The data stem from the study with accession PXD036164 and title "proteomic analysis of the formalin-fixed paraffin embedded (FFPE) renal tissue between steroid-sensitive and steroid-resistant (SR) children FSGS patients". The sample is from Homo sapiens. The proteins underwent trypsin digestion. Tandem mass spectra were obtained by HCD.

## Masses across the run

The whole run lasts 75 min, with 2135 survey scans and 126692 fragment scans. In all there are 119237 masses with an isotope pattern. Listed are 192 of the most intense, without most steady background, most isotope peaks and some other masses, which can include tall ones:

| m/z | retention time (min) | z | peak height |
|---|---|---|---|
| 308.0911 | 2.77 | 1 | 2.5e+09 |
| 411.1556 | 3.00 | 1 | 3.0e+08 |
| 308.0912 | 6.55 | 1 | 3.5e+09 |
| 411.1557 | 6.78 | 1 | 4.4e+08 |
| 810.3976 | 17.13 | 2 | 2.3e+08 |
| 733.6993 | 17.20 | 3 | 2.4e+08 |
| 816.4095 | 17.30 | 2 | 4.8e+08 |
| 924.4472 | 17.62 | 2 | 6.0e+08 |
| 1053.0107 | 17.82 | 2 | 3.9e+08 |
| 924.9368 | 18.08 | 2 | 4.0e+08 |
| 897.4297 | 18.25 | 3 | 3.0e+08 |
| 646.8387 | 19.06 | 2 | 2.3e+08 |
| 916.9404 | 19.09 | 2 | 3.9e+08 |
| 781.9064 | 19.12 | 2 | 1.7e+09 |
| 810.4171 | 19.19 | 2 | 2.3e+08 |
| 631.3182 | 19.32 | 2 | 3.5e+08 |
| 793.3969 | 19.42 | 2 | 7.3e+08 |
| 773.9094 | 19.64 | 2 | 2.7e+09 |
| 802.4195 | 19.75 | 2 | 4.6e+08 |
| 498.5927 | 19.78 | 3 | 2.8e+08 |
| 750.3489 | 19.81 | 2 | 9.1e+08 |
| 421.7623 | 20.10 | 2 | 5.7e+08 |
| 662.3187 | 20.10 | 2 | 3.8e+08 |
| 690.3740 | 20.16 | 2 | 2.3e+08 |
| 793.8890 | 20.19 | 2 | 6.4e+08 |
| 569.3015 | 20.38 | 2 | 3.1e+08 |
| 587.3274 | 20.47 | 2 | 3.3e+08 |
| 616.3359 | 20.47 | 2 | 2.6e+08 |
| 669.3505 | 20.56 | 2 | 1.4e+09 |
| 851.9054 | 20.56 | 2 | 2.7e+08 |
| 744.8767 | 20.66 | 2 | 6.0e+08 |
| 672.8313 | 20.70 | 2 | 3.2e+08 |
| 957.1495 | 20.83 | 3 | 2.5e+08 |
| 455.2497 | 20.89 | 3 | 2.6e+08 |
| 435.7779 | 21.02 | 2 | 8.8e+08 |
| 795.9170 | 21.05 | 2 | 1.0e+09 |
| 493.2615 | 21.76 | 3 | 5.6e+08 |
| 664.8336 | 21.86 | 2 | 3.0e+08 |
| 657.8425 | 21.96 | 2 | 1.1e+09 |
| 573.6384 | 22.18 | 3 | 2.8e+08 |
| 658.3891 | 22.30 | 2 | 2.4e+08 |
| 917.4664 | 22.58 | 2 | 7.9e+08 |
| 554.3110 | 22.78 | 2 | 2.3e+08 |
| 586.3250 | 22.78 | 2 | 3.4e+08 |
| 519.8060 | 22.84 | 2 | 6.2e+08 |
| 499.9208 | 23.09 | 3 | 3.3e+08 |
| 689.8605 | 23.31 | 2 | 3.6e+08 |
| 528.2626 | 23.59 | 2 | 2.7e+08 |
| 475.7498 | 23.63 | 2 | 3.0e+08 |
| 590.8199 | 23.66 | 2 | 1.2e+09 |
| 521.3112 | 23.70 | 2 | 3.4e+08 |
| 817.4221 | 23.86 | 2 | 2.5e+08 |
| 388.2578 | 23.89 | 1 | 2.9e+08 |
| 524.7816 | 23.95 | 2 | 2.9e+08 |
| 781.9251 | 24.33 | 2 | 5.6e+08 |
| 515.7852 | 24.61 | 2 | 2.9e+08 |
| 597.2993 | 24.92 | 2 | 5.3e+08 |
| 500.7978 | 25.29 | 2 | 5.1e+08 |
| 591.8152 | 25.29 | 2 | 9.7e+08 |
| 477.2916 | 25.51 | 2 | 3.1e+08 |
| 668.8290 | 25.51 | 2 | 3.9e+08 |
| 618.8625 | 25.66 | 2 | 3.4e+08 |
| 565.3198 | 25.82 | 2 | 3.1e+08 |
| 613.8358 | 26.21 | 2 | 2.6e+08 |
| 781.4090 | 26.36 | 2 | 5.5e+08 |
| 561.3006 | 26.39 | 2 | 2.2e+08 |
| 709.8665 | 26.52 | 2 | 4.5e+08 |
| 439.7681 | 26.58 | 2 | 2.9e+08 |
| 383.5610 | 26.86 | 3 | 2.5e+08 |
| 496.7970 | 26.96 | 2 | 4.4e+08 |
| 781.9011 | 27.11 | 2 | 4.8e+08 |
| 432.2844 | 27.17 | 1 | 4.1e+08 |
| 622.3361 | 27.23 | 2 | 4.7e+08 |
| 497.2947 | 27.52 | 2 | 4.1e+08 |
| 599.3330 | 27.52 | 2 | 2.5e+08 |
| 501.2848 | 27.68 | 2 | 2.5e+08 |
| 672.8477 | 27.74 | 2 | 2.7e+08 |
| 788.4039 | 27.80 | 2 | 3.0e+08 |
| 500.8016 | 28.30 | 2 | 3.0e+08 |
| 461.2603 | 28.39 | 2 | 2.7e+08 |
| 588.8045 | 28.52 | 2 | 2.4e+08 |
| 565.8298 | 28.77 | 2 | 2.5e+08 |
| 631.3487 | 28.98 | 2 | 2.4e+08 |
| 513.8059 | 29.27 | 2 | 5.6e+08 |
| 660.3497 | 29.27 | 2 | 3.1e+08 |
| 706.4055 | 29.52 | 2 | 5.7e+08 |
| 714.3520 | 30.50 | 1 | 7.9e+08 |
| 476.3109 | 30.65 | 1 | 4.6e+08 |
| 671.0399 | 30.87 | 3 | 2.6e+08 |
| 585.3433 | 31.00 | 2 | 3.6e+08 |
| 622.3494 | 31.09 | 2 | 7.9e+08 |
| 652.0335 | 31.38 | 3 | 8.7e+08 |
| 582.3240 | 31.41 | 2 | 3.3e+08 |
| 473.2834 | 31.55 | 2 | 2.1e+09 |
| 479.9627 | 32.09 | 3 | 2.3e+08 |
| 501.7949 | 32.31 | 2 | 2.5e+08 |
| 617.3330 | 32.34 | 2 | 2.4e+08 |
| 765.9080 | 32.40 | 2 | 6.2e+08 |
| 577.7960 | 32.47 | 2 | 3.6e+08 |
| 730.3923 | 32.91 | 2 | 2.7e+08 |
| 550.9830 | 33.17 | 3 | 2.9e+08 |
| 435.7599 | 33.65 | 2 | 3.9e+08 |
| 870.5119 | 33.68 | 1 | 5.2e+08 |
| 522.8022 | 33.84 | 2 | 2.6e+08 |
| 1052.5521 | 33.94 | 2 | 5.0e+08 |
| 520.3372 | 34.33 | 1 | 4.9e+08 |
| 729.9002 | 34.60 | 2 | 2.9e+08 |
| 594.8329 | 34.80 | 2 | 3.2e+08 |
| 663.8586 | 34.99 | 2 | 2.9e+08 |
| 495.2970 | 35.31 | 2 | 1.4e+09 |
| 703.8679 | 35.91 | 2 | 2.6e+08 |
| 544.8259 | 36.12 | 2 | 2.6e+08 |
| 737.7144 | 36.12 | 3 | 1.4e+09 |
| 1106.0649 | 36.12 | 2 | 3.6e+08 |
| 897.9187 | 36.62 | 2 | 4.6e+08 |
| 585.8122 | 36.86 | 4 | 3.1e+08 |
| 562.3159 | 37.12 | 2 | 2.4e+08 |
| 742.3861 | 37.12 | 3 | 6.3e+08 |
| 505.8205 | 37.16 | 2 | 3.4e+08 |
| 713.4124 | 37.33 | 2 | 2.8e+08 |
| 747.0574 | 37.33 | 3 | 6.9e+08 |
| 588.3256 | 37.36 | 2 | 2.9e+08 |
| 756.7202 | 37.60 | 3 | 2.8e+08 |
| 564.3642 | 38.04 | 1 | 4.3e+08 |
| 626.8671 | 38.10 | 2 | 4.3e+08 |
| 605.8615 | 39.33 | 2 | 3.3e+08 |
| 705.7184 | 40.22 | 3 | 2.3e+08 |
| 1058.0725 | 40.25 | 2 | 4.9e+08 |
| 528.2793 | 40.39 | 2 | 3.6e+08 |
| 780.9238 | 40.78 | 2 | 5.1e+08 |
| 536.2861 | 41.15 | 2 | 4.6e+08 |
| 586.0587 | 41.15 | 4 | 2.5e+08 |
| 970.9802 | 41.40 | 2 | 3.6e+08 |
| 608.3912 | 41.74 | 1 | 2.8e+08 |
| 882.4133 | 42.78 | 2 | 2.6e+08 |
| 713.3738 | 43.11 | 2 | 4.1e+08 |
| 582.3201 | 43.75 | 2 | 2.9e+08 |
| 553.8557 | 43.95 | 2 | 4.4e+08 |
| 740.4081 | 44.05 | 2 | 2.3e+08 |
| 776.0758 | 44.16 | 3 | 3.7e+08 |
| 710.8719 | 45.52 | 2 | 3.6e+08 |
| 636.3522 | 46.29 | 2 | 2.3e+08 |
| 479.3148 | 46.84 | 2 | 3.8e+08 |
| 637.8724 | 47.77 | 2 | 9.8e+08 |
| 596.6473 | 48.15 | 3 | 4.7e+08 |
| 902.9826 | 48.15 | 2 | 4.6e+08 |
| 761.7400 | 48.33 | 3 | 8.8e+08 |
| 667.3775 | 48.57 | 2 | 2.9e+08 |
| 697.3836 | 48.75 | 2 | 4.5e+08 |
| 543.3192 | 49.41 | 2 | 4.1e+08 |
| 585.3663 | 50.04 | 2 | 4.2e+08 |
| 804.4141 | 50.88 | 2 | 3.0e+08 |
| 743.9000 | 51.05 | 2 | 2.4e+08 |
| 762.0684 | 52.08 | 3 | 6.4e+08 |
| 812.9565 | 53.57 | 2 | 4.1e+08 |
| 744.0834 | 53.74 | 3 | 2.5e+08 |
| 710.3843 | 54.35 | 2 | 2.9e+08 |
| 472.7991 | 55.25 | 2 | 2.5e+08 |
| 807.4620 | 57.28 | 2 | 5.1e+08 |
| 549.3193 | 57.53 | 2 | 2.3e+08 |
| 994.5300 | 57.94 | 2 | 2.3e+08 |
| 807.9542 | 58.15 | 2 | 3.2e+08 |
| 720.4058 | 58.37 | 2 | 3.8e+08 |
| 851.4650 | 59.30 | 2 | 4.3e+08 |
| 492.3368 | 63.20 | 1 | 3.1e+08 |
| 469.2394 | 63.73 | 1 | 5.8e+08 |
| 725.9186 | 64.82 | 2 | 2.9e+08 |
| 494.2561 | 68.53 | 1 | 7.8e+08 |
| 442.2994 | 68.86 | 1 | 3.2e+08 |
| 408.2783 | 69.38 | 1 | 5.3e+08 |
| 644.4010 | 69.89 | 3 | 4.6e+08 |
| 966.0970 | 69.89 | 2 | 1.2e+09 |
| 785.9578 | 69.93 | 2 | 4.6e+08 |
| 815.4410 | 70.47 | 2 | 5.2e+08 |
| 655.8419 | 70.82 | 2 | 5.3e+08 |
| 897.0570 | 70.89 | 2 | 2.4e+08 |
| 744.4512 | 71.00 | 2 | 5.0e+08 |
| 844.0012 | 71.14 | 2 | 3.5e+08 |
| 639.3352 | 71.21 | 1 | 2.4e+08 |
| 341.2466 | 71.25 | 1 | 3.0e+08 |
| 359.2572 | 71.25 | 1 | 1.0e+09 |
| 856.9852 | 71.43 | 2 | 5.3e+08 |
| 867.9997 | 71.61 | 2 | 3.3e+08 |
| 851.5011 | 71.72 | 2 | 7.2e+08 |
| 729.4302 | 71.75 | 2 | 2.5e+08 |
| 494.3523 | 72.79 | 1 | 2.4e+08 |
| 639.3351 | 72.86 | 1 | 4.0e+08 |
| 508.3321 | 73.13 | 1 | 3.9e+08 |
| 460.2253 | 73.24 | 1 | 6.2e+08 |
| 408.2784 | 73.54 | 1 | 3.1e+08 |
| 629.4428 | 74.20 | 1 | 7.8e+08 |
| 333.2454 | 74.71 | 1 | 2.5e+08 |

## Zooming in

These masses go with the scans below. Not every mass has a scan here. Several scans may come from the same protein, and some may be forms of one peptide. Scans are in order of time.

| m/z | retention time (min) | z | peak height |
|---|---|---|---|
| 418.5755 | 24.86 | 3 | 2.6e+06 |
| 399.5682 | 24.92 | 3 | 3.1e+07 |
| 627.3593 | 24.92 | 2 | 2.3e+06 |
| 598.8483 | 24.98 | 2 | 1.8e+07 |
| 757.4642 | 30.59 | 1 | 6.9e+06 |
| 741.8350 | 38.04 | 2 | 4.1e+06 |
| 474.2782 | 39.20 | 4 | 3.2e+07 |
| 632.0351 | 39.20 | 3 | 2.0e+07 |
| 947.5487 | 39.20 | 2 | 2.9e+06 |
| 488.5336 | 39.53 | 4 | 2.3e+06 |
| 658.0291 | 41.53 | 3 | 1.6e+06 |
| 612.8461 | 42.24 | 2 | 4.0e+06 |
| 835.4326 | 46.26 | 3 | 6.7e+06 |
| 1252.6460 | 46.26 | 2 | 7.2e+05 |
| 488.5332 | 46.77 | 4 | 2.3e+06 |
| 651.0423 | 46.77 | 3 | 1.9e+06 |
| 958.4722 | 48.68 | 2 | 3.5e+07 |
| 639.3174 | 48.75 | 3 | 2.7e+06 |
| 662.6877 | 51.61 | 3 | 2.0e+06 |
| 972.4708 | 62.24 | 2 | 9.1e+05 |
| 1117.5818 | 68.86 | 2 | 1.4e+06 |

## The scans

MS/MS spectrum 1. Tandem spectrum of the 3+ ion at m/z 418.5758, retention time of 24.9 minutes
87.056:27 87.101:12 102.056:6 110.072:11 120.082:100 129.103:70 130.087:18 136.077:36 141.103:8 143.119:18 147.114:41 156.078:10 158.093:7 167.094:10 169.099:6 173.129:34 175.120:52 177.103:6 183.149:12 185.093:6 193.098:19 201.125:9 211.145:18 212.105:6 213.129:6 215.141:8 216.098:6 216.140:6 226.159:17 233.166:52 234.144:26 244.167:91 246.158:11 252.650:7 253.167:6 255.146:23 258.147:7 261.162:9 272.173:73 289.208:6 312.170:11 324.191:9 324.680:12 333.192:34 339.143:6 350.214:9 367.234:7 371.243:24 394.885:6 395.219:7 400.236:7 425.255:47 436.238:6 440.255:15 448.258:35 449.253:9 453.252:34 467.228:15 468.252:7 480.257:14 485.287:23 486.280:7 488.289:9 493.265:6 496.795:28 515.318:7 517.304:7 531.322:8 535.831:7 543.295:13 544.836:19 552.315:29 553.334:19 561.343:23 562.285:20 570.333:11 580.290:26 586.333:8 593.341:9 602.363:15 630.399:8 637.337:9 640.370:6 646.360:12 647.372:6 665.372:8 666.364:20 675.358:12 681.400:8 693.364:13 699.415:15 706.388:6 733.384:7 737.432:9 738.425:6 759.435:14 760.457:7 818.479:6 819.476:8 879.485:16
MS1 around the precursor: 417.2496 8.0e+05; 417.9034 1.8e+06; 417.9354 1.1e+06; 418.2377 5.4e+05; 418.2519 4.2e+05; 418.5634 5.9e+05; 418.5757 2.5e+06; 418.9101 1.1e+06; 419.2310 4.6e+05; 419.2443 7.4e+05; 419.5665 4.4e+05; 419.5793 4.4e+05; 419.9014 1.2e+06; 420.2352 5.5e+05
Assignments:
147.114	y1 +K
244.167	y2 +P
448.258	y4 +GF
561.343	y5 +L
818.479	y8 +GSI
436.238	b3 +(cam)-LQH
580.290	b5 +GS
693.364	b6 +I
129.103	y1-H2O
130.087	y1-NH3
562.285	b5-H2O
675.358	b6-H2O
395.219	b7-NH3^2
143.119	a1
258.147	int GSI
110.072	imm. H
120.082	imm. F
Putative peptide: (cam)-LQHGSILGFPK
Confidence: tentative
Next best: LQH(cam)GSILGFPK [speculative]
The peaks do not settle the modification site.

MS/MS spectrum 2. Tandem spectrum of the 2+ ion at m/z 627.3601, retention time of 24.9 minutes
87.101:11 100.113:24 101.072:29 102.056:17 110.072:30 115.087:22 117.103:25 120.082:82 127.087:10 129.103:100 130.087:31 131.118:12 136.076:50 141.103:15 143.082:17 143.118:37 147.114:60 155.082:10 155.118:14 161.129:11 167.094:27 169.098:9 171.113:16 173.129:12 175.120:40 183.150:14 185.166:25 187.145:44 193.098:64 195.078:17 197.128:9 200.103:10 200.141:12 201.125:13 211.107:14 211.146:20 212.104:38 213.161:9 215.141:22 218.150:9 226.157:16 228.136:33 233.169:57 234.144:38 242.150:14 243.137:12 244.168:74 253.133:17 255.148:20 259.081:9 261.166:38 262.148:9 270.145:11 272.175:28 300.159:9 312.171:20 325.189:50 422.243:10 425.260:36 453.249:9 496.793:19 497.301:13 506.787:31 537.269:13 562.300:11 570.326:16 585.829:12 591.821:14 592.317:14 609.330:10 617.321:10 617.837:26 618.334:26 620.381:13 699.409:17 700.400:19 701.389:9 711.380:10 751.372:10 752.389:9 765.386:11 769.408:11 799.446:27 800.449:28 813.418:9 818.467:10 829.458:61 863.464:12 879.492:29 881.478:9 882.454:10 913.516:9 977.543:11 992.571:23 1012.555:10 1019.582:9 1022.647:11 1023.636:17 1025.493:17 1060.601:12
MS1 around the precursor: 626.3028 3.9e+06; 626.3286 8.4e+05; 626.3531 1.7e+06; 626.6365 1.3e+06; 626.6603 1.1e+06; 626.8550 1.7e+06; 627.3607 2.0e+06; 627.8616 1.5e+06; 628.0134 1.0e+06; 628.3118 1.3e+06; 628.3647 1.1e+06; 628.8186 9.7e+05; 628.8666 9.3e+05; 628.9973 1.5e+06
Assignments:
147.114	y1 +K
244.168	y2 +P
818.467	y8
1012.555	y9 +H(cam)
506.787	y9^2
242.150	b2 +LQ
863.464	b8
129.103	y1-H2O
130.087	y1-NH3
226.157	y2-H2O
562.300	y10-NH3^2
101.072	imm. Q
110.072	imm. H
120.082	imm. F
Putative peptide: LQH(cam)GSILGFPK
Confidence: tentative
Next best: none in contention

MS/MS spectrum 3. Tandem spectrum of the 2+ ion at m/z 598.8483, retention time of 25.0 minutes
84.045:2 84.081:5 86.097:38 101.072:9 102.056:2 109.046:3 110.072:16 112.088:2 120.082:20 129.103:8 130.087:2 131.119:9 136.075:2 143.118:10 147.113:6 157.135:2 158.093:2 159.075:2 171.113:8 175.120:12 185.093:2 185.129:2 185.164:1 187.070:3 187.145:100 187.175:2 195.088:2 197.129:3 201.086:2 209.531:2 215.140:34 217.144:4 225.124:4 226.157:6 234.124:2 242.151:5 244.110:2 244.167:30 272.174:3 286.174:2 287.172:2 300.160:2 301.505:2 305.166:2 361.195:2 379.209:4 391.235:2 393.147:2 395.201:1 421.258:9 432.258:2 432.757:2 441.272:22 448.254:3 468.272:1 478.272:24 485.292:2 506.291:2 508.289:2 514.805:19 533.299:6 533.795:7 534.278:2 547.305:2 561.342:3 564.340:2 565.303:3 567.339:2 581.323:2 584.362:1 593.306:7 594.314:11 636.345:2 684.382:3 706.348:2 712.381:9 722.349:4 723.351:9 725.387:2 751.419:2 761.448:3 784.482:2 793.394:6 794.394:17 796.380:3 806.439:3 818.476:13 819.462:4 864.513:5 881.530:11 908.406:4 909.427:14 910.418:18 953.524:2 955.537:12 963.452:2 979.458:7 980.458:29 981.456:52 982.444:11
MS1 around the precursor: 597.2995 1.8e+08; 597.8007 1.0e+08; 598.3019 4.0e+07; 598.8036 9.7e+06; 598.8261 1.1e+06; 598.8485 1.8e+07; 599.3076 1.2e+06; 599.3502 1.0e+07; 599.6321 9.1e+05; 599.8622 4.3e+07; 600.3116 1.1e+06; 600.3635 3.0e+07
Assignments:
147.113	y1 +K
244.167	y2 +P
391.235	y3 +F
448.254	y4 +G
561.342	y5 +L
761.448	y7 +SI
818.476	y8 +G
955.537	y9 +H
478.272	y9^2
242.151	b2 +LQ
379.209	b3 +H
636.345	b6 +GSI
806.439	b8 +LG
953.524	b9 +F
129.103	y1-H2O
130.087	y1-NH3
226.157	y2-H2O
533.299	y10-H2O^2
533.795	y10-NH3^2
225.124	b2-NH3
361.195	b3-H2O
84.045	imm. Q-NH3
84.081	imm. K-NH3
86.097	imm. L/I
101.072	imm. Q
110.072	imm. H
120.082	imm. F
Putative peptide: LQHGSILGFPK
Confidence: firm
Next best: none in contention
Looks chimeric with: TLADAEGDVFR, 2+, precursor 597.30. Ions: y1 175.120, b2 215.140, y3 421.258, y5 593.306, y6 722.349, y8 908.406

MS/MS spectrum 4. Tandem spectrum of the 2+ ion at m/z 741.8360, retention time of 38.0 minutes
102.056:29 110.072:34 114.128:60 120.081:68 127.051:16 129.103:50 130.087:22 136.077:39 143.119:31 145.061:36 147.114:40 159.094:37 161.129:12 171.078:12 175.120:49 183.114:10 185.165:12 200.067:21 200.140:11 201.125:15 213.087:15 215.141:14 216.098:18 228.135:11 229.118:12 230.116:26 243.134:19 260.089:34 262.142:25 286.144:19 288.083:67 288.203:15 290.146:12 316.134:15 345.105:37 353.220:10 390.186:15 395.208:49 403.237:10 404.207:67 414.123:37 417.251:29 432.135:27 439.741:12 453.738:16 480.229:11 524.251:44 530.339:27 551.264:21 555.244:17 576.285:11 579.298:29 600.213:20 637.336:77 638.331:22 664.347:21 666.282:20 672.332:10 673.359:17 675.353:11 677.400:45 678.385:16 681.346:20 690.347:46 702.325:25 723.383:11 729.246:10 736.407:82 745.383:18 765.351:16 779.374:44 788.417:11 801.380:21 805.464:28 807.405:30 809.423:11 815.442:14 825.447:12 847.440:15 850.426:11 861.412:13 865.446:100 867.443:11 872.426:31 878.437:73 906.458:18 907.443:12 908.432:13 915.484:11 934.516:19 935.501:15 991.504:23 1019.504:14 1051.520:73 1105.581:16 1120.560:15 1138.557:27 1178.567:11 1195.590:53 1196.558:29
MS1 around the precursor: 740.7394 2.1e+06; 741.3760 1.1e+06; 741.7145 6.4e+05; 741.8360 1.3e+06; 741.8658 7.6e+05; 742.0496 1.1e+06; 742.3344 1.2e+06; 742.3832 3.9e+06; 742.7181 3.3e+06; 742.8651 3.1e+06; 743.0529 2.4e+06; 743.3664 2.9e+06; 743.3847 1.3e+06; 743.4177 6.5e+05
Assignments:
175.120	y1 +R
395.208	y3 +GY
524.251	y4 +E
637.336	y5 +I
736.407	y6 +V
865.446	y7 +E
1051.520	y8 +W
1138.557	y9 +S
1195.590	y10 +G
288.083	b2 +(cam)-DD
345.105	b3 +G
432.135	b4 +S
847.440	y7-H2O
1120.560	y9-H2O
1178.567	y10-NH3
414.123	b4-H2O
600.213	b5-H2O
729.246	b6-H2O
145.061	a1
260.089	a2
102.056	imm. E
136.077	imm. Y
159.094	imm. W
Putative peptide: (cam)-DDGSWEVIEGYR
Confidence: fair
Next best: none in contention

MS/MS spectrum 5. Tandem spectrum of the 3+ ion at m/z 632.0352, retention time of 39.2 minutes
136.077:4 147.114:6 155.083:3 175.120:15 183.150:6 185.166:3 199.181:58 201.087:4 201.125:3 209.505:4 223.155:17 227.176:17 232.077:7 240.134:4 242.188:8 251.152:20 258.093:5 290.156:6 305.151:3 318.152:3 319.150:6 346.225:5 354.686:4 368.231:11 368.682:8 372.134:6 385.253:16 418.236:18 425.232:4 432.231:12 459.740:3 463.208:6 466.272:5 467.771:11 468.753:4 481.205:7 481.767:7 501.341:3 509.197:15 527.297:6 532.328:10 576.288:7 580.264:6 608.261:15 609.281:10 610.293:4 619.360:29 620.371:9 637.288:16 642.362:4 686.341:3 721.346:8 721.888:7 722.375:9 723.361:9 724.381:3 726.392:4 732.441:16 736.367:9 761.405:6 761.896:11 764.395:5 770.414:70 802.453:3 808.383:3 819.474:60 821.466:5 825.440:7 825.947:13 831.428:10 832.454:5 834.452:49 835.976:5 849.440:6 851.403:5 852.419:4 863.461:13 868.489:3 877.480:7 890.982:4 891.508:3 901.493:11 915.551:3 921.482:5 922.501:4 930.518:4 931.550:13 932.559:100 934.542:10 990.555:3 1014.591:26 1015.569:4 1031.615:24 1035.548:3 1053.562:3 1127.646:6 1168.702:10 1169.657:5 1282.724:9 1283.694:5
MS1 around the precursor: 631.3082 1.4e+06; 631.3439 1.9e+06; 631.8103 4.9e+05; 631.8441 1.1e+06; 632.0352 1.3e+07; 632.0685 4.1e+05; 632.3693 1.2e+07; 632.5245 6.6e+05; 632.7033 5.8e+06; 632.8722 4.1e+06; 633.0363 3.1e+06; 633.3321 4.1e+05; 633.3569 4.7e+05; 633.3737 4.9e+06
Assignments:
175.120	y1 +R
385.253	y3 +PI
532.328	y4 +F
619.360	y5 +S
732.441	y6 +L
819.474	y7 +S
932.559	y8 +L
1031.615	y9 +V
1168.702	y10 +H
1282.724	y11 +N
721.888	y12^2 +C(cam)
770.414	y13^2 +P
834.452	y14^2 +K
890.982	y15^2 +I
227.176	b2 +II
726.392	b6
863.461	b7 +H
432.231	b7^2
481.767	b8^2 +V
368.231	y3-NH3
802.453	y7-NH3
1014.591	y9-NH3
761.405	y13-H2O^2
761.896	y13-NH3^2
825.440	y14-H2O^2
825.947	y14-NH3^2
199.181	a2
201.125	int LS
242.188	int IK
258.093	int PC(cam)
372.134	int PC(cam)N
509.197	int PC(cam)NH
608.261	int PC(cam)NHV
721.346	int PC(cam)NHVL
Putative peptide: IIKPC(cam)NHVLSLSFPIR
Confidence: firm
Next best: none in contention

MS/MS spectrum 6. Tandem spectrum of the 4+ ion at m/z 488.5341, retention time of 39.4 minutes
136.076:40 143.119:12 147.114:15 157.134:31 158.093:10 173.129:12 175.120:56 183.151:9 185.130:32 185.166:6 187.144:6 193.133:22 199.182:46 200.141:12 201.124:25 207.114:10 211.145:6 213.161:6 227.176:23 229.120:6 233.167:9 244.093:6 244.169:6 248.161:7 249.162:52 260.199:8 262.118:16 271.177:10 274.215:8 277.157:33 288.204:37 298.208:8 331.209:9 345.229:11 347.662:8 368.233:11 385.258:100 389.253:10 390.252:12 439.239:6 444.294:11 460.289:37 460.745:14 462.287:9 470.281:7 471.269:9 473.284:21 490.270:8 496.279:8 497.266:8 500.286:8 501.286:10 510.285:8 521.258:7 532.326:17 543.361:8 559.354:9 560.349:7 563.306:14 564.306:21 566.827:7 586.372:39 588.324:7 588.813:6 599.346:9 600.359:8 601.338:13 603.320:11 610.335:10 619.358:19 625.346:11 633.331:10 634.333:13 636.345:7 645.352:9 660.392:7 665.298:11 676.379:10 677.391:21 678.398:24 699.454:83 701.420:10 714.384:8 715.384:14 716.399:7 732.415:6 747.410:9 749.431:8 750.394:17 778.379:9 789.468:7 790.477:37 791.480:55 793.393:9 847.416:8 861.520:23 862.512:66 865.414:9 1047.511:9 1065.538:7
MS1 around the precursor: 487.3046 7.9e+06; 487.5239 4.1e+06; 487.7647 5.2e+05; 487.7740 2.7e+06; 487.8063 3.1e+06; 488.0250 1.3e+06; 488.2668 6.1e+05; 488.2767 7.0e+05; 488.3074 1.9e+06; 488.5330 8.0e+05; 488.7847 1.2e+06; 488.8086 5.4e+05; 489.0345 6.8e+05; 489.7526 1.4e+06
Compared with scan 5, this peptide measures about 57.02 Da heavier. Recurring here: scan 5's b2, y1, y3, y4 and y5. Moved by the same mass, divided by the ion's charge: that scan's b7^2 to 460.745, b8^2 to 510.285, y12^2 to 750.394.
Assignments:
175.120	y1 +R
288.204	y2 +I
385.258	y3 +P
193.133	y3^2
532.326	y4 +F
619.358	y5 +S
750.394	y12^2
227.176	b2 +II
460.745	b7^2
510.285	b8^2 +V
566.827	b9^2 +L
610.335	b10^2 +S
158.093	y1-NH3
271.177	y2-NH3
368.233	y3-NH3
199.182	a2
Putative peptide: IIKPC(cam)NH(cam)VLSLSFPIR
Confidence: tentative
Next best: (cam)-IIKPC(cam)NHVLSLSFPIR [speculative]
The peaks do not settle the modification site.

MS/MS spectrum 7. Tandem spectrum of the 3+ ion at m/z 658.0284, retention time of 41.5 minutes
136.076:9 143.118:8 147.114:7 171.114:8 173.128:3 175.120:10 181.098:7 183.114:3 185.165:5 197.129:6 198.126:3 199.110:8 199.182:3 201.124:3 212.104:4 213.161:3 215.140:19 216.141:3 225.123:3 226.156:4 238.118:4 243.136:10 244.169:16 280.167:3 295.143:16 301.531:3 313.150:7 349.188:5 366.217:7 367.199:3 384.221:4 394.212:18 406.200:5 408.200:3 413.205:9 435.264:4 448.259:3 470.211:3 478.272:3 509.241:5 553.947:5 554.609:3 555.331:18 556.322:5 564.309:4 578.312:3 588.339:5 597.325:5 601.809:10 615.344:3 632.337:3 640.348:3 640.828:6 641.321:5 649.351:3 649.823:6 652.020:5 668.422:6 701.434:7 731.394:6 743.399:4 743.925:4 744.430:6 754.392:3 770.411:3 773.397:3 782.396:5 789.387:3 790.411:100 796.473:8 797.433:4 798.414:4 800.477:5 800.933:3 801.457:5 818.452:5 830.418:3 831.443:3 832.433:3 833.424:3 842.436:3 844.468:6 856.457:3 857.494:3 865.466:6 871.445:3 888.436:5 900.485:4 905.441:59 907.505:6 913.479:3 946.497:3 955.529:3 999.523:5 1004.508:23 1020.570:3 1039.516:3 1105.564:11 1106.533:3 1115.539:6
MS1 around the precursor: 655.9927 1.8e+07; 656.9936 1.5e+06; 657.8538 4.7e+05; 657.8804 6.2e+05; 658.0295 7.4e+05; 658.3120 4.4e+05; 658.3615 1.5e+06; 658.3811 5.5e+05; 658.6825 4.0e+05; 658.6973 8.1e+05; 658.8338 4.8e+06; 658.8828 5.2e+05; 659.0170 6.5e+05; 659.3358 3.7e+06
Assignments: no assignments
Putative peptide: unidentified

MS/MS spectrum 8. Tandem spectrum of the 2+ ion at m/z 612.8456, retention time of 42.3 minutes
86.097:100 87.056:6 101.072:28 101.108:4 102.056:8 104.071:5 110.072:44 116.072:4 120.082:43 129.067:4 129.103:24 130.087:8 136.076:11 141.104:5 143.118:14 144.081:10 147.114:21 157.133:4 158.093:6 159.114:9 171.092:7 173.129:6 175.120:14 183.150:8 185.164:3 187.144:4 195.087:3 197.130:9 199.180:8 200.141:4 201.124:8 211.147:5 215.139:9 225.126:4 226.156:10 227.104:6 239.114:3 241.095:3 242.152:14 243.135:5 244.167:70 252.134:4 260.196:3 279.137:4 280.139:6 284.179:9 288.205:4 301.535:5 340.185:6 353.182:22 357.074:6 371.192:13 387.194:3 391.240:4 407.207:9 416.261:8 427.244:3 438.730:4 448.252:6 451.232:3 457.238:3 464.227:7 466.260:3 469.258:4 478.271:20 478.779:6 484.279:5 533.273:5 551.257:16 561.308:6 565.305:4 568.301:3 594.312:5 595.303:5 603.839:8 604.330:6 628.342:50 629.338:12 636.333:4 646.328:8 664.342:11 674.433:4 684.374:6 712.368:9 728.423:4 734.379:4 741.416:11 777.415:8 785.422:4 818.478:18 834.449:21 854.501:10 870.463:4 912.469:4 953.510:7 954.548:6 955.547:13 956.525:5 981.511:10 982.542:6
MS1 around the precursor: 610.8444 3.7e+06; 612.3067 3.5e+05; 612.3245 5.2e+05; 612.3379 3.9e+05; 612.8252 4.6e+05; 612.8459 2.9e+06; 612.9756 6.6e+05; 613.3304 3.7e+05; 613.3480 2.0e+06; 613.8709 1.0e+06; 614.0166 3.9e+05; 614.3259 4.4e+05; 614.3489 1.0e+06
Against scan 3, the neutral mass is about 27.99 Da heavier. Recurring here: that scan's y1, y2, y3, y4, y8, y9 and y9^2. Shifted by that mass: that scan's b3 to 407.207, b6 to 664.342, b8 to 834.449, b9 to 981.511.
Assignments:
147.114	y1 +K
244.167	y2 +P
391.240	y3 +F
448.252	y4 +G
674.433	y6 +IL
818.478	y8 +GS
955.547	y9 +H
478.271	y9^2
407.207	b3 +(fo)-LQH
464.227	b4 +G
551.257	b5 +S
664.342	b6 +I
777.415	b7 +L
834.449	b8 +G
981.511	b9 +F
129.103	y1-H2O
130.087	y1-NH3
226.156	y2-H2O
469.258	y9-H2O^2
252.134	b2-H2O
646.328	b6-H2O
242.152	a2
603.839	prec-H2O^2
604.330	prec-NH3^2
173.129	int SI-CO
195.087	int HG
201.124	int SI
86.097	imm. L/I
101.072	imm. Q
101.108	imm. K
110.072	imm. H
120.082	imm. F
Putative peptide: (fo)-LQHGSILGFPK
Confidence: good
Next best: none in contention

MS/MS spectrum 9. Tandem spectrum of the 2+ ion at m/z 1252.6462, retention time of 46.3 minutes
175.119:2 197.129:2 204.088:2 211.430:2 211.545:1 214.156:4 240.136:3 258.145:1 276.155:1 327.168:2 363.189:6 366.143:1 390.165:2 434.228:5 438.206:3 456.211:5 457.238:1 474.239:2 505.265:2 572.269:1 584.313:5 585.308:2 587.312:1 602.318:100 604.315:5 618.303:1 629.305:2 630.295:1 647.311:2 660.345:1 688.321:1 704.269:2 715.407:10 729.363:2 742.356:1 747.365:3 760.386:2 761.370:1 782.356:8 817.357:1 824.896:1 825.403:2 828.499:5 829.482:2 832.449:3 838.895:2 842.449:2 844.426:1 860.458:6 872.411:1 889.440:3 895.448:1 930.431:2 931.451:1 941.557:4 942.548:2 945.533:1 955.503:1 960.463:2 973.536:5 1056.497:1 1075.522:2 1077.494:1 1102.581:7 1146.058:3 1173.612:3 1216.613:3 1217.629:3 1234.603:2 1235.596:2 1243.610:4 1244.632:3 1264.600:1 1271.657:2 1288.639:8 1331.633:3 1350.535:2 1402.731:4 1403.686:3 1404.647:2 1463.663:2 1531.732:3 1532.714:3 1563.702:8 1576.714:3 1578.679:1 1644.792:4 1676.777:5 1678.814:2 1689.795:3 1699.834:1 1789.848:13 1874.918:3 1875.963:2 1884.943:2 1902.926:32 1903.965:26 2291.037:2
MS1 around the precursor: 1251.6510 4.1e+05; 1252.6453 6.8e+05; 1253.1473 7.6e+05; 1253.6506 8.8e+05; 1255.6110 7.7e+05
Assignments:
276.155	y2 +EK
363.189	y3 +S
434.228	y4 +A
505.265	y5 +A
602.318	y6 +P
715.407	y7 +I
941.557	y9 +IL
1216.613	y11 +C(cam)D
1331.633	y12 +D
1531.732	y14 +EA
1644.792	y15 +L
1146.058	y21^2
214.156	b2 +AK(me)
660.345	b6
747.365	b7 +S
860.458	b8 +I
973.536	b9 +L
1102.581	b10 +E
1173.612	b11 +A
587.312	b11^2
1288.639	b12 +D
1563.702	b14 +C(cam)D
782.356	b14^2
1676.777	b15 +I
838.895	b15^2
1789.848	b16 +L
895.448	b16^2
1902.926	b17 +I
258.145	y2-H2O
584.313	y6-H2O
197.129	b2-NH3
457.238	b4-NH3
585.308	b5-H2O
729.363	b7-H2O
842.449	b8-H2O
1884.943	b17-H2O
1243.610	prec-H2O^2
240.136	int PAA
327.168	int PAAS
390.165	int PYE
456.211	int PAASE
Putative peptide: AK(me)PYEGSILEADC(cam)DILIPAASEK
Confidence: good
Next best: none in contention

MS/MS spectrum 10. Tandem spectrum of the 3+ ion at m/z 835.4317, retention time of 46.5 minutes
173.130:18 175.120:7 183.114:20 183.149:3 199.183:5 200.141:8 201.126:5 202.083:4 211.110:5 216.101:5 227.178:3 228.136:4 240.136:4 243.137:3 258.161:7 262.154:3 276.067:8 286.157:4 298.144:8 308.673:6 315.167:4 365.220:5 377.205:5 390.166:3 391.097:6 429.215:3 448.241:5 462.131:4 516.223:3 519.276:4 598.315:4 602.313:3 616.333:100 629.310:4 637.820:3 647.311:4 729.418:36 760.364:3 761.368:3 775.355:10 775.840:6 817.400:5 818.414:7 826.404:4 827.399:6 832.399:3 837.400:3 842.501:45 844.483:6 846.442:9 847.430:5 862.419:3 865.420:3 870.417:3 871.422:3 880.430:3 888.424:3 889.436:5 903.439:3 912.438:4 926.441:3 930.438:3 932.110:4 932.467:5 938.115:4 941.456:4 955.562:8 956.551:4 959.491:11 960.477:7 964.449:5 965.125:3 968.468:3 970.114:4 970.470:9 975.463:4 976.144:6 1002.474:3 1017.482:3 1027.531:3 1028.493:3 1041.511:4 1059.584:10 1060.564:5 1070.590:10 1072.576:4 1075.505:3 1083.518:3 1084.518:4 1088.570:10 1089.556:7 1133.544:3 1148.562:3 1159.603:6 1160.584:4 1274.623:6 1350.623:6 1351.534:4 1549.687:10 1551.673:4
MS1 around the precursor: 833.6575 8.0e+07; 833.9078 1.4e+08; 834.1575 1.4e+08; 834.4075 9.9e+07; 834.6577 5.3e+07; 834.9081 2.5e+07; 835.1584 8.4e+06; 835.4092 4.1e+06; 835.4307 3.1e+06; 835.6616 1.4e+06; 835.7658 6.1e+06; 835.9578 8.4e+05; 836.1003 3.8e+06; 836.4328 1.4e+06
Assignments:
377.205	y3 +SE(me)K
448.241	y4 +A
519.276	y5 +A
616.333	y6 +P
308.673	y6^2
729.418	y7 +I
842.501	y8 +L
200.141	b2 +AK
846.442	b8
1088.570	b10 +LE
1159.603	b11 +A
1274.623	b12 +D
637.820	b12^2
1549.687	b14 +C(cam)D
775.355	b14^2
888.424	b16^2 +IL
598.315	y6-H2O
183.114	b2-NH3
629.310	b12-NH3^2
173.130	int SI-CO
199.183	int IL-CO
201.126	int SI
227.178	int IL
240.136	int PAA
243.137	int LE
276.067	int DC(cam)
390.166	int PYE
391.097	int DC(cam)D
462.131	int ADC(cam)D
647.311	int PYEGSI
Putative peptide: AKPYEGSILEADC(cam)DILIPAASE(me)K
Confidence: fair
Next best: AKPYEGSILEADC(cam)DILIPAASEK(me) [speculative]
The peaks do not settle the modification site.

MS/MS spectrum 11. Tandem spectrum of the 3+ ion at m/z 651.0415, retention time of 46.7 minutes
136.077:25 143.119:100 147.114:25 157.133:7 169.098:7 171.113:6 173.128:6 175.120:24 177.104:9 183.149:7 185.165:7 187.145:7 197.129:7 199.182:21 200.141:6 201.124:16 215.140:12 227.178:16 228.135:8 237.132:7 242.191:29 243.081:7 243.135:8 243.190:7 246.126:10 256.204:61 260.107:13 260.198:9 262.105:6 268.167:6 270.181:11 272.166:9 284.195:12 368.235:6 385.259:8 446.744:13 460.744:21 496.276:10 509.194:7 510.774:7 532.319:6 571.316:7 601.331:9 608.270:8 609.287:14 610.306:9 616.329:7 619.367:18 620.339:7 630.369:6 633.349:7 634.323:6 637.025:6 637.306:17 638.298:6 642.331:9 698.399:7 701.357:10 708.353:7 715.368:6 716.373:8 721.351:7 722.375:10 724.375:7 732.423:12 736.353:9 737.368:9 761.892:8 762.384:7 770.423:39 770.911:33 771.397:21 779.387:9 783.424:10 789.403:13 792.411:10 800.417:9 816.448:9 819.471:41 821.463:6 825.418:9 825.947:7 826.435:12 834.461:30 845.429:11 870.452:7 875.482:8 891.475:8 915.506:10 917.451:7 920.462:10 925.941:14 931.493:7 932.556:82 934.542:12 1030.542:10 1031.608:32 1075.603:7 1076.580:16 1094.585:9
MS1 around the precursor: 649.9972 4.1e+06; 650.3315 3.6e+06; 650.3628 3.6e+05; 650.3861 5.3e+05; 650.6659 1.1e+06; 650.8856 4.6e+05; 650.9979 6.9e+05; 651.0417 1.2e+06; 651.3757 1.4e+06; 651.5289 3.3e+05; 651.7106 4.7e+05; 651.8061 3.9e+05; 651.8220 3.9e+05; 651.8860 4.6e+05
Relative to scan 5, the neutral mass is about 57.02 Da heavier. Recurring here: scan 5's y3, y4, y5, y7, y8, y9, y13^2 and y14^2. Moved by the same mass, divided by the ion's charge: that scan's b2 to 284.195, b6 to 783.424, b7 to 920.462, b7^2 to 460.744.
Assignments:
175.120	y1 +R
385.259	y3 +PI
532.319	y4 +F
619.367	y5 +S
819.471	y7 +SL
932.556	y8 +L
1031.608	y9 +V
770.423	y13^2
834.461	y14^2 +K
171.113	b1 +(cam)-I
284.195	b2 +I
783.424	b6
920.462	b7 +H
460.744	b7^2
368.235	y3-NH3
633.349	y11-NH3^2
761.892	y13-NH3^2
825.947	y14-NH3^2
601.331	b10-H2O^2
143.119	a1
256.204	a2
173.128	int LS-CO
201.124	int LS
509.194	int PC(cam)NH
721.351	int PC(cam)NHVL
Putative peptide: (cam)-IIKPC(cam)NHVLSLSFPIR
Confidence: good
Next best: none in contention

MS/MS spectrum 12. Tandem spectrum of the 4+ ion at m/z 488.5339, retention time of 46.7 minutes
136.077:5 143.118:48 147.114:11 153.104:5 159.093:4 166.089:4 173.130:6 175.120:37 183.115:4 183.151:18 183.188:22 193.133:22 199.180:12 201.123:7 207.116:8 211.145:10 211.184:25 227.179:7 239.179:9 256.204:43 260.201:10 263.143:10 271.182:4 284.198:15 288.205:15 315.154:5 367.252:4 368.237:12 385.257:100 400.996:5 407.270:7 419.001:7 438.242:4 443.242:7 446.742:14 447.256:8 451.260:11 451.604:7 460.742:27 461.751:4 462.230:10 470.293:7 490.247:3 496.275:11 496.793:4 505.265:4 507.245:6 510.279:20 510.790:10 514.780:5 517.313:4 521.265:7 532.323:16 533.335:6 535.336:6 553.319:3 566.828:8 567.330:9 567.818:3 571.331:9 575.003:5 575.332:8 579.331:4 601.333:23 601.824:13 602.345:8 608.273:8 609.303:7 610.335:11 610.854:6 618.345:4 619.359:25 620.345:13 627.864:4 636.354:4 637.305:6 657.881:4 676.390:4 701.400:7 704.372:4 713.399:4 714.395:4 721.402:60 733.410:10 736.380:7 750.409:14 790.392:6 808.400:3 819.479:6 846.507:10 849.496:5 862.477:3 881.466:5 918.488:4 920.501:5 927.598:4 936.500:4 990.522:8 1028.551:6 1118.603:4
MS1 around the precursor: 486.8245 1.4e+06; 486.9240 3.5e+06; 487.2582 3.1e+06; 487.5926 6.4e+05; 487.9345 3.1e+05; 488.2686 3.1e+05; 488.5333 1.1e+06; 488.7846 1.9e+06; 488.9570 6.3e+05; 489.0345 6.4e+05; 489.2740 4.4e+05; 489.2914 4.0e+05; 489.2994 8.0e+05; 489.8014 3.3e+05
The same neutral mass as scan 11, in a different charge state and at about the same time. Recurring here: scan 11's b2, b7^2, y1, y3, y4, y5 and y7.
Assignments:
175.120	y1 +R
288.205	y2 +I
385.257	y3 +P
193.133	y3^2
532.323	y4 +F
619.359	y5 +S
819.479	y7 +SL
284.198	b2 +(cam)-II
460.742	b7^2
510.279	b8^2 +V
566.828	b9^2 +L
610.335	b10^2 +S
601.333	b10-H2O^2
601.824	b10-NH3^2
657.881	b11-H2O^2
701.400	b12-H2O^2
143.118	a1
256.204	a2
173.130	int LS-CO
183.115	int LS-H2O
183.151	int PI-CO
201.123	int LS
211.145	int PI
567.330	b9^2 M+1
Putative peptide: (cam)-IIKPC(cam)NHVLSLSFPIR
Confidence: tentative
Next best: IIKPC(cam)NH(cam)VLSLSFPIR [speculative]
The peaks do not settle the modification site.

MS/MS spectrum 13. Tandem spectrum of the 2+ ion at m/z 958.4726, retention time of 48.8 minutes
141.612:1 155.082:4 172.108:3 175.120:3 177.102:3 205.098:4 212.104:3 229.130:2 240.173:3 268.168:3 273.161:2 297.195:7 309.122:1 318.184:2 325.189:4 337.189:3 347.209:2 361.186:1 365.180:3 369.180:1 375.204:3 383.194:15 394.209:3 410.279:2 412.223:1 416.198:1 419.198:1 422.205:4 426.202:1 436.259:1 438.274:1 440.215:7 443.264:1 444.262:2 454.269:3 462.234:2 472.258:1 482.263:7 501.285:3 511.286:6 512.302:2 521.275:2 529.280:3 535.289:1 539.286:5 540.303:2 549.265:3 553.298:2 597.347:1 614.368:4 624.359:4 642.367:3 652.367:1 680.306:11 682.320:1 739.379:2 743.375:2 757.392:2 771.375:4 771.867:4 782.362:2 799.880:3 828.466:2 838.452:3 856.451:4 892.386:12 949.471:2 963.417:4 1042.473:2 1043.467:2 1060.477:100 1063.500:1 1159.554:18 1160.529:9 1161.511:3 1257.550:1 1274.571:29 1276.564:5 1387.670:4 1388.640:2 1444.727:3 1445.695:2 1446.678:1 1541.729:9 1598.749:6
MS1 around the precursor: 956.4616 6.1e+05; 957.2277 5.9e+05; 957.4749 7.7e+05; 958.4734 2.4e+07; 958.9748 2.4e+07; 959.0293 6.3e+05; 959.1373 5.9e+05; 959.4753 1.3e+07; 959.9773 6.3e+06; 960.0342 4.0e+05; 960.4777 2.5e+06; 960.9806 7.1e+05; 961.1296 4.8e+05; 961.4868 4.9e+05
Assignments:
175.120	y1 +R
361.186	y3 +GE
462.234	y4 +T
549.265	y5 +S
680.306	y6 +M
892.386	y8 +PD
963.417	y9 +A
1060.477	y10 +P
1159.554	y11 +V
1274.571	y12 +D
1387.670	y13 +I
1541.729	y15 +PG
771.375	y15^2
1598.749	y16 +G
799.880	y16^2
205.098	b2 +GF
318.184	b3 +I
375.204	b4 +G
472.258	b5 +P
529.280	b6 +G
642.367	b7 +I
757.392	b8 +D
856.451	b9 +V
1042.473	y10-H2O
1257.550	y12-NH3
624.359	b7-H2O
739.379	b8-H2O
838.452	b9-H2O
177.102	a2
347.209	a4
444.262	a5
501.285	a6
614.368	a7
828.466	a9
949.471	prec-H2O^2
155.082	int GP
212.104	int GPG
268.168	int IGP
325.189	int IGPG
383.194	int PGID
482.263	int PGIDV
Putative peptide: GFIGPGIDVPAPDMSTGER
Confidence: firm
Next best: none in contention

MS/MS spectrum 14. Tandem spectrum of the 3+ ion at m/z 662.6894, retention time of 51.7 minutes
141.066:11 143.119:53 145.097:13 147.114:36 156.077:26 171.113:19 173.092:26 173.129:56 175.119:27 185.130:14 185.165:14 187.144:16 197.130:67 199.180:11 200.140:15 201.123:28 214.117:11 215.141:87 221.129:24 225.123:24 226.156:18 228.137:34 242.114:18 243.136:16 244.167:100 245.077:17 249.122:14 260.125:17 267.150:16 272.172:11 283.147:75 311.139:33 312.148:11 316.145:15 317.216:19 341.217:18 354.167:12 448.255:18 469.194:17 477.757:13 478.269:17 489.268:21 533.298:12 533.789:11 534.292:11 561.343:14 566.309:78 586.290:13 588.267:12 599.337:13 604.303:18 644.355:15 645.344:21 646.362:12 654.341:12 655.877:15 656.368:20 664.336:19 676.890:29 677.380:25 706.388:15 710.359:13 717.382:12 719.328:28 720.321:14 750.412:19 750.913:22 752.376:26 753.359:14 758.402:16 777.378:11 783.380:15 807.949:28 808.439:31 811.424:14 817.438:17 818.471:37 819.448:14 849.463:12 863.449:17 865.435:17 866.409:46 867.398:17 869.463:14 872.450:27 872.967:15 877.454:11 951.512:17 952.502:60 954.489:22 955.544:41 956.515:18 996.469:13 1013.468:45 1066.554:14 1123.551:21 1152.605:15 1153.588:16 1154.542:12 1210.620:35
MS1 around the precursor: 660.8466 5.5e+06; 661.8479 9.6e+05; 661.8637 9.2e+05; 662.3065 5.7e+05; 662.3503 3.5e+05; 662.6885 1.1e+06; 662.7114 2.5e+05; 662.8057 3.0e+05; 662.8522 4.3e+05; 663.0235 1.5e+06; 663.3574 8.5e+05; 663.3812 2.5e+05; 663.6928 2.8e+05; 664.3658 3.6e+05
Compared with scan 8, the neutral mass is about 761.37 Da heavier. Shared peaks include scan 8's y1, y2, y4, y8, y9 and y9^2.
Assignments:
147.114	y1 +K
244.167	y2 +P
448.255	y4 +GF
561.343	y5 +L
818.471	y8 +GSI
955.544	y9 +H
478.269	y9^2
676.890	y12^2 +K(fo)LQ
750.412	y13^2 +F
807.949	y14^2 +D
872.450	y15^2 +E
243.136	b2 +EL
226.156	y2-H2O
1066.554	y10-NH3
533.298	y10-H2O^2
533.789	y10-NH3^2
863.449	y15-H2O^2
225.123	b2-H2O
354.167	b3-H2O
469.194	b4-H2O
215.141	a2
534.292	y10-NH3^2 M+1
750.913	y13^2 M+1
Putative peptide: ELEDFK(fo)LQHGSILGFPK
Confidence: good
Next best: none in contention

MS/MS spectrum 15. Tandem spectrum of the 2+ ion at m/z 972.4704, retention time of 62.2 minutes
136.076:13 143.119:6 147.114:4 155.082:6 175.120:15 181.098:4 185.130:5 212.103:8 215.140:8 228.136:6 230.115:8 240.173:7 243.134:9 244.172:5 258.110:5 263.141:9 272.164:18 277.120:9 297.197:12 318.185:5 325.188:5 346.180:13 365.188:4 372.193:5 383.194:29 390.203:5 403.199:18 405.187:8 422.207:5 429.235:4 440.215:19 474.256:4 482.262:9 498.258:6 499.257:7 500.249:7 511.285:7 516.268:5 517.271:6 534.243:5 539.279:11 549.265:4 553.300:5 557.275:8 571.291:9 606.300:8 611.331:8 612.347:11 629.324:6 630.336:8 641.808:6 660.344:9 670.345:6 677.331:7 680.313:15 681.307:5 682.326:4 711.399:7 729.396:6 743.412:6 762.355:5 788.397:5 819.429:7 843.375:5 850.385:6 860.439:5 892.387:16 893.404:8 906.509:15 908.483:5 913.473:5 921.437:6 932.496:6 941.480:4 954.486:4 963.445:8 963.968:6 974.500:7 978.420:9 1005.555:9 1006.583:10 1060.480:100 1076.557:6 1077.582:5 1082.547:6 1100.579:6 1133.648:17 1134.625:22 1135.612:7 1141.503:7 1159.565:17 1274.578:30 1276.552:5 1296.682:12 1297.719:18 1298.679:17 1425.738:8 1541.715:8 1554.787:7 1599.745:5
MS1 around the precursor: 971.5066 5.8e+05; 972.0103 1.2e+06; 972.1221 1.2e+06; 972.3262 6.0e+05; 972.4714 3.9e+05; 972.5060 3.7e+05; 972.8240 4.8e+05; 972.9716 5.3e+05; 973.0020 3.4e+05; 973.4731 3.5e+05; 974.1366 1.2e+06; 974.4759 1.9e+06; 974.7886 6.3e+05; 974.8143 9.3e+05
Relative to scan 13, this peptide measures about 28.00 Da heavier. Recurring here: that scan's y1, y5, y6, y8, y10, y11, y12 and y15. Moved by the same mass: that scan's b3 to 346.180, b4 to 403.199, b5 to 500.249, b6 to 557.275.
Assignments:
175.120	y1 +R
549.265	y5
680.313	y6 +M
892.387	y8 +PD
1060.480	y10 +PA
1159.565	y11 +V
1274.578	y12 +D
1541.715	y15 +PGI
346.180	b3 +(fo)-GFI
403.199	b4 +G
500.249	b5 +P
557.275	b6 +G
762.355	y15-H2O^2
921.437	y18-NH3^2
318.185	a3
963.445	prec-H2O^2
963.968	prec-NH3^2
212.103	int GPG
325.188	int IGPG
383.194	int PGID
482.262	int PGIDV
Putative peptide: (fo)-GFIGPGIDVPAPDMSTGER
Confidence: good
Next best: none in contention

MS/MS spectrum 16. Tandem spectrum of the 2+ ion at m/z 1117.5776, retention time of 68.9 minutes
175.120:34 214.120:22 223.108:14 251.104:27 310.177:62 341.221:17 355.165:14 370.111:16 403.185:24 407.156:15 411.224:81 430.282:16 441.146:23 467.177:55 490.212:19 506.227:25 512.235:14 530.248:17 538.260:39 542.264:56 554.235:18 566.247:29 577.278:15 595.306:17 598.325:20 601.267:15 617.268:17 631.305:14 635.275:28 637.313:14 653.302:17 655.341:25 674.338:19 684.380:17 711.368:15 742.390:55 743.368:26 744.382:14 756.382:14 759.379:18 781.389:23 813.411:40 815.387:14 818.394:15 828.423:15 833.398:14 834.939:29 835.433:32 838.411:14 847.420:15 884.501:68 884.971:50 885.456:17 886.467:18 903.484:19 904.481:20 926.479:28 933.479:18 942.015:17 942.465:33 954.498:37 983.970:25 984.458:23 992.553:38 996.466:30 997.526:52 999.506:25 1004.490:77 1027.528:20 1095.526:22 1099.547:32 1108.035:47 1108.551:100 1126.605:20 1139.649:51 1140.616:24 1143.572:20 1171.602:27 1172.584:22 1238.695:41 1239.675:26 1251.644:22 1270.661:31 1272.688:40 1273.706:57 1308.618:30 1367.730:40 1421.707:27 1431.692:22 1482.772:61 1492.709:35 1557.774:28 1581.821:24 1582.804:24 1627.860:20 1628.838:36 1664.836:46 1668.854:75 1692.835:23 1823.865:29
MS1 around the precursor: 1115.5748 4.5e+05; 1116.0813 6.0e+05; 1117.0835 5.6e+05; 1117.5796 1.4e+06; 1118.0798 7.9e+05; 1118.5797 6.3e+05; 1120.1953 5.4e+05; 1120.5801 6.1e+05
Assignments:
310.177	y2 +YK
411.224	y3 +T
542.264	y4 +M
655.341	y5 +L
742.390	y6 +S
813.411	y7 +A
926.479	y8 +L
997.526	y9 +A
1139.649	y10 +K(me)
1238.695	y11 +V
1367.730	y12 +E
684.380	y12^2
1482.772	y13 +D
1581.821	y14 +V
1668.854	y15 +S
834.939	y15^2
251.104	b2 +YS
467.177	b4 +TD
566.247	b5 +V
1308.618	b12
1421.707	b13 +L
711.368	b13^2
1692.835	b16 +ASL
1823.865	b17 +M
933.479	y17-NH3^2
1027.528	y19-NH3^2
635.275	b6-H2O
781.389	b15-H2O^2
838.411	b16-NH3^2
223.108	a2
1108.551	prec-H2O^2
Putative peptide: YSTDVSVDEVK(me)ALASLMTYK
Confidence: good
Next best: none in contention

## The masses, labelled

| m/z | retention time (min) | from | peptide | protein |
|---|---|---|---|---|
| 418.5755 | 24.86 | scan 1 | (cam)-LQHGSILGFPK (only a guess) | GLUD1 (or a close relative), if the peptide is right |
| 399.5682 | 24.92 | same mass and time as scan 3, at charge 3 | LQHGSILGFPK | GLUD1 (or a close relative) |
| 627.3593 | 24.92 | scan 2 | LQH(cam)GSILGFPK (only a guess) | GLUD1 (or a close relative), if the peptide is right |
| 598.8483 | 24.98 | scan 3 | LQHGSILGFPK | GLUD1 (or a close relative) |
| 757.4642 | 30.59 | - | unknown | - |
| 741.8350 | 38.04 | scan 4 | (cam)-DDGSWEVIEGYR (uncertain) | GLUD1 (or a close relative), if the peptide is right |
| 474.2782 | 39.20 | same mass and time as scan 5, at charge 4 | IIKPC(cam)NHVLSLSFPIR | GLUD1 (or a close relative) |
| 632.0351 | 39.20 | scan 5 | IIKPC(cam)NHVLSLSFPIR | GLUD1 (or a close relative) |
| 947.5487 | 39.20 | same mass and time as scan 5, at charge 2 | IIKPC(cam)NHVLSLSFPIR | GLUD1 (or a close relative) |
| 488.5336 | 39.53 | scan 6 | IIKPC(cam)NH(cam)VLSLSFPIR (uncertain) | GLUD1 (or a close relative), if the peptide is right |
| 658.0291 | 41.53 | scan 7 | unknown | - |
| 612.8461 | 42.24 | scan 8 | (fo)-LQHGSILGFPK | GLUD1 (or a close relative) |
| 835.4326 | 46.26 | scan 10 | AKPYEGSILEADC(cam)DILIPAASE(me)K (site uncertain) | GLUD1 |
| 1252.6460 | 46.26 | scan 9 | AK(me)PYEGSILEADC(cam)DILIPAASEK | GLUD1 |
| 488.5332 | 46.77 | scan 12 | (cam)-IIKPC(cam)NHVLSLSFPIR (uncertain) | GLUD1 (or a close relative), if the peptide is right |
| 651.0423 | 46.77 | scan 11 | (cam)-IIKPC(cam)NHVLSLSFPIR | GLUD1 (or a close relative) |
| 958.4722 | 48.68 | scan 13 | GFIGPGIDVPAPDMSTGER | GLUD1 |
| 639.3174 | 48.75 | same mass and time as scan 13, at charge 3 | GFIGPGIDVPAPDMSTGER | GLUD1 |
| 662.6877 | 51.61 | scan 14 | ELEDFK(fo)LQHGSILGFPK | GLUD1 (or a close relative) |
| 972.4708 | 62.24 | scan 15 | (fo)-GFIGPGIDVPAPDMSTGER | GLUD1 |
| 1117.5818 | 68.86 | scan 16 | YSTDVSVDEVK(me)ALASLMTYK | GLUD1 (or a close relative) |

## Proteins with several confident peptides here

- Scans 3, 5, 8, 9, 10, 11, 13, 14, 15 and 16: 6 peptides of Glutamate dehydrogenase 1, mitochondrial (GLUD1, P00367). These scans cover residues 108-123, 152-171, 213-231 and 347-386 of its 558 residues. 4 of the peptides could also come from a close relative. Scans 1, 2, 4, 6 and 12 may belong here too.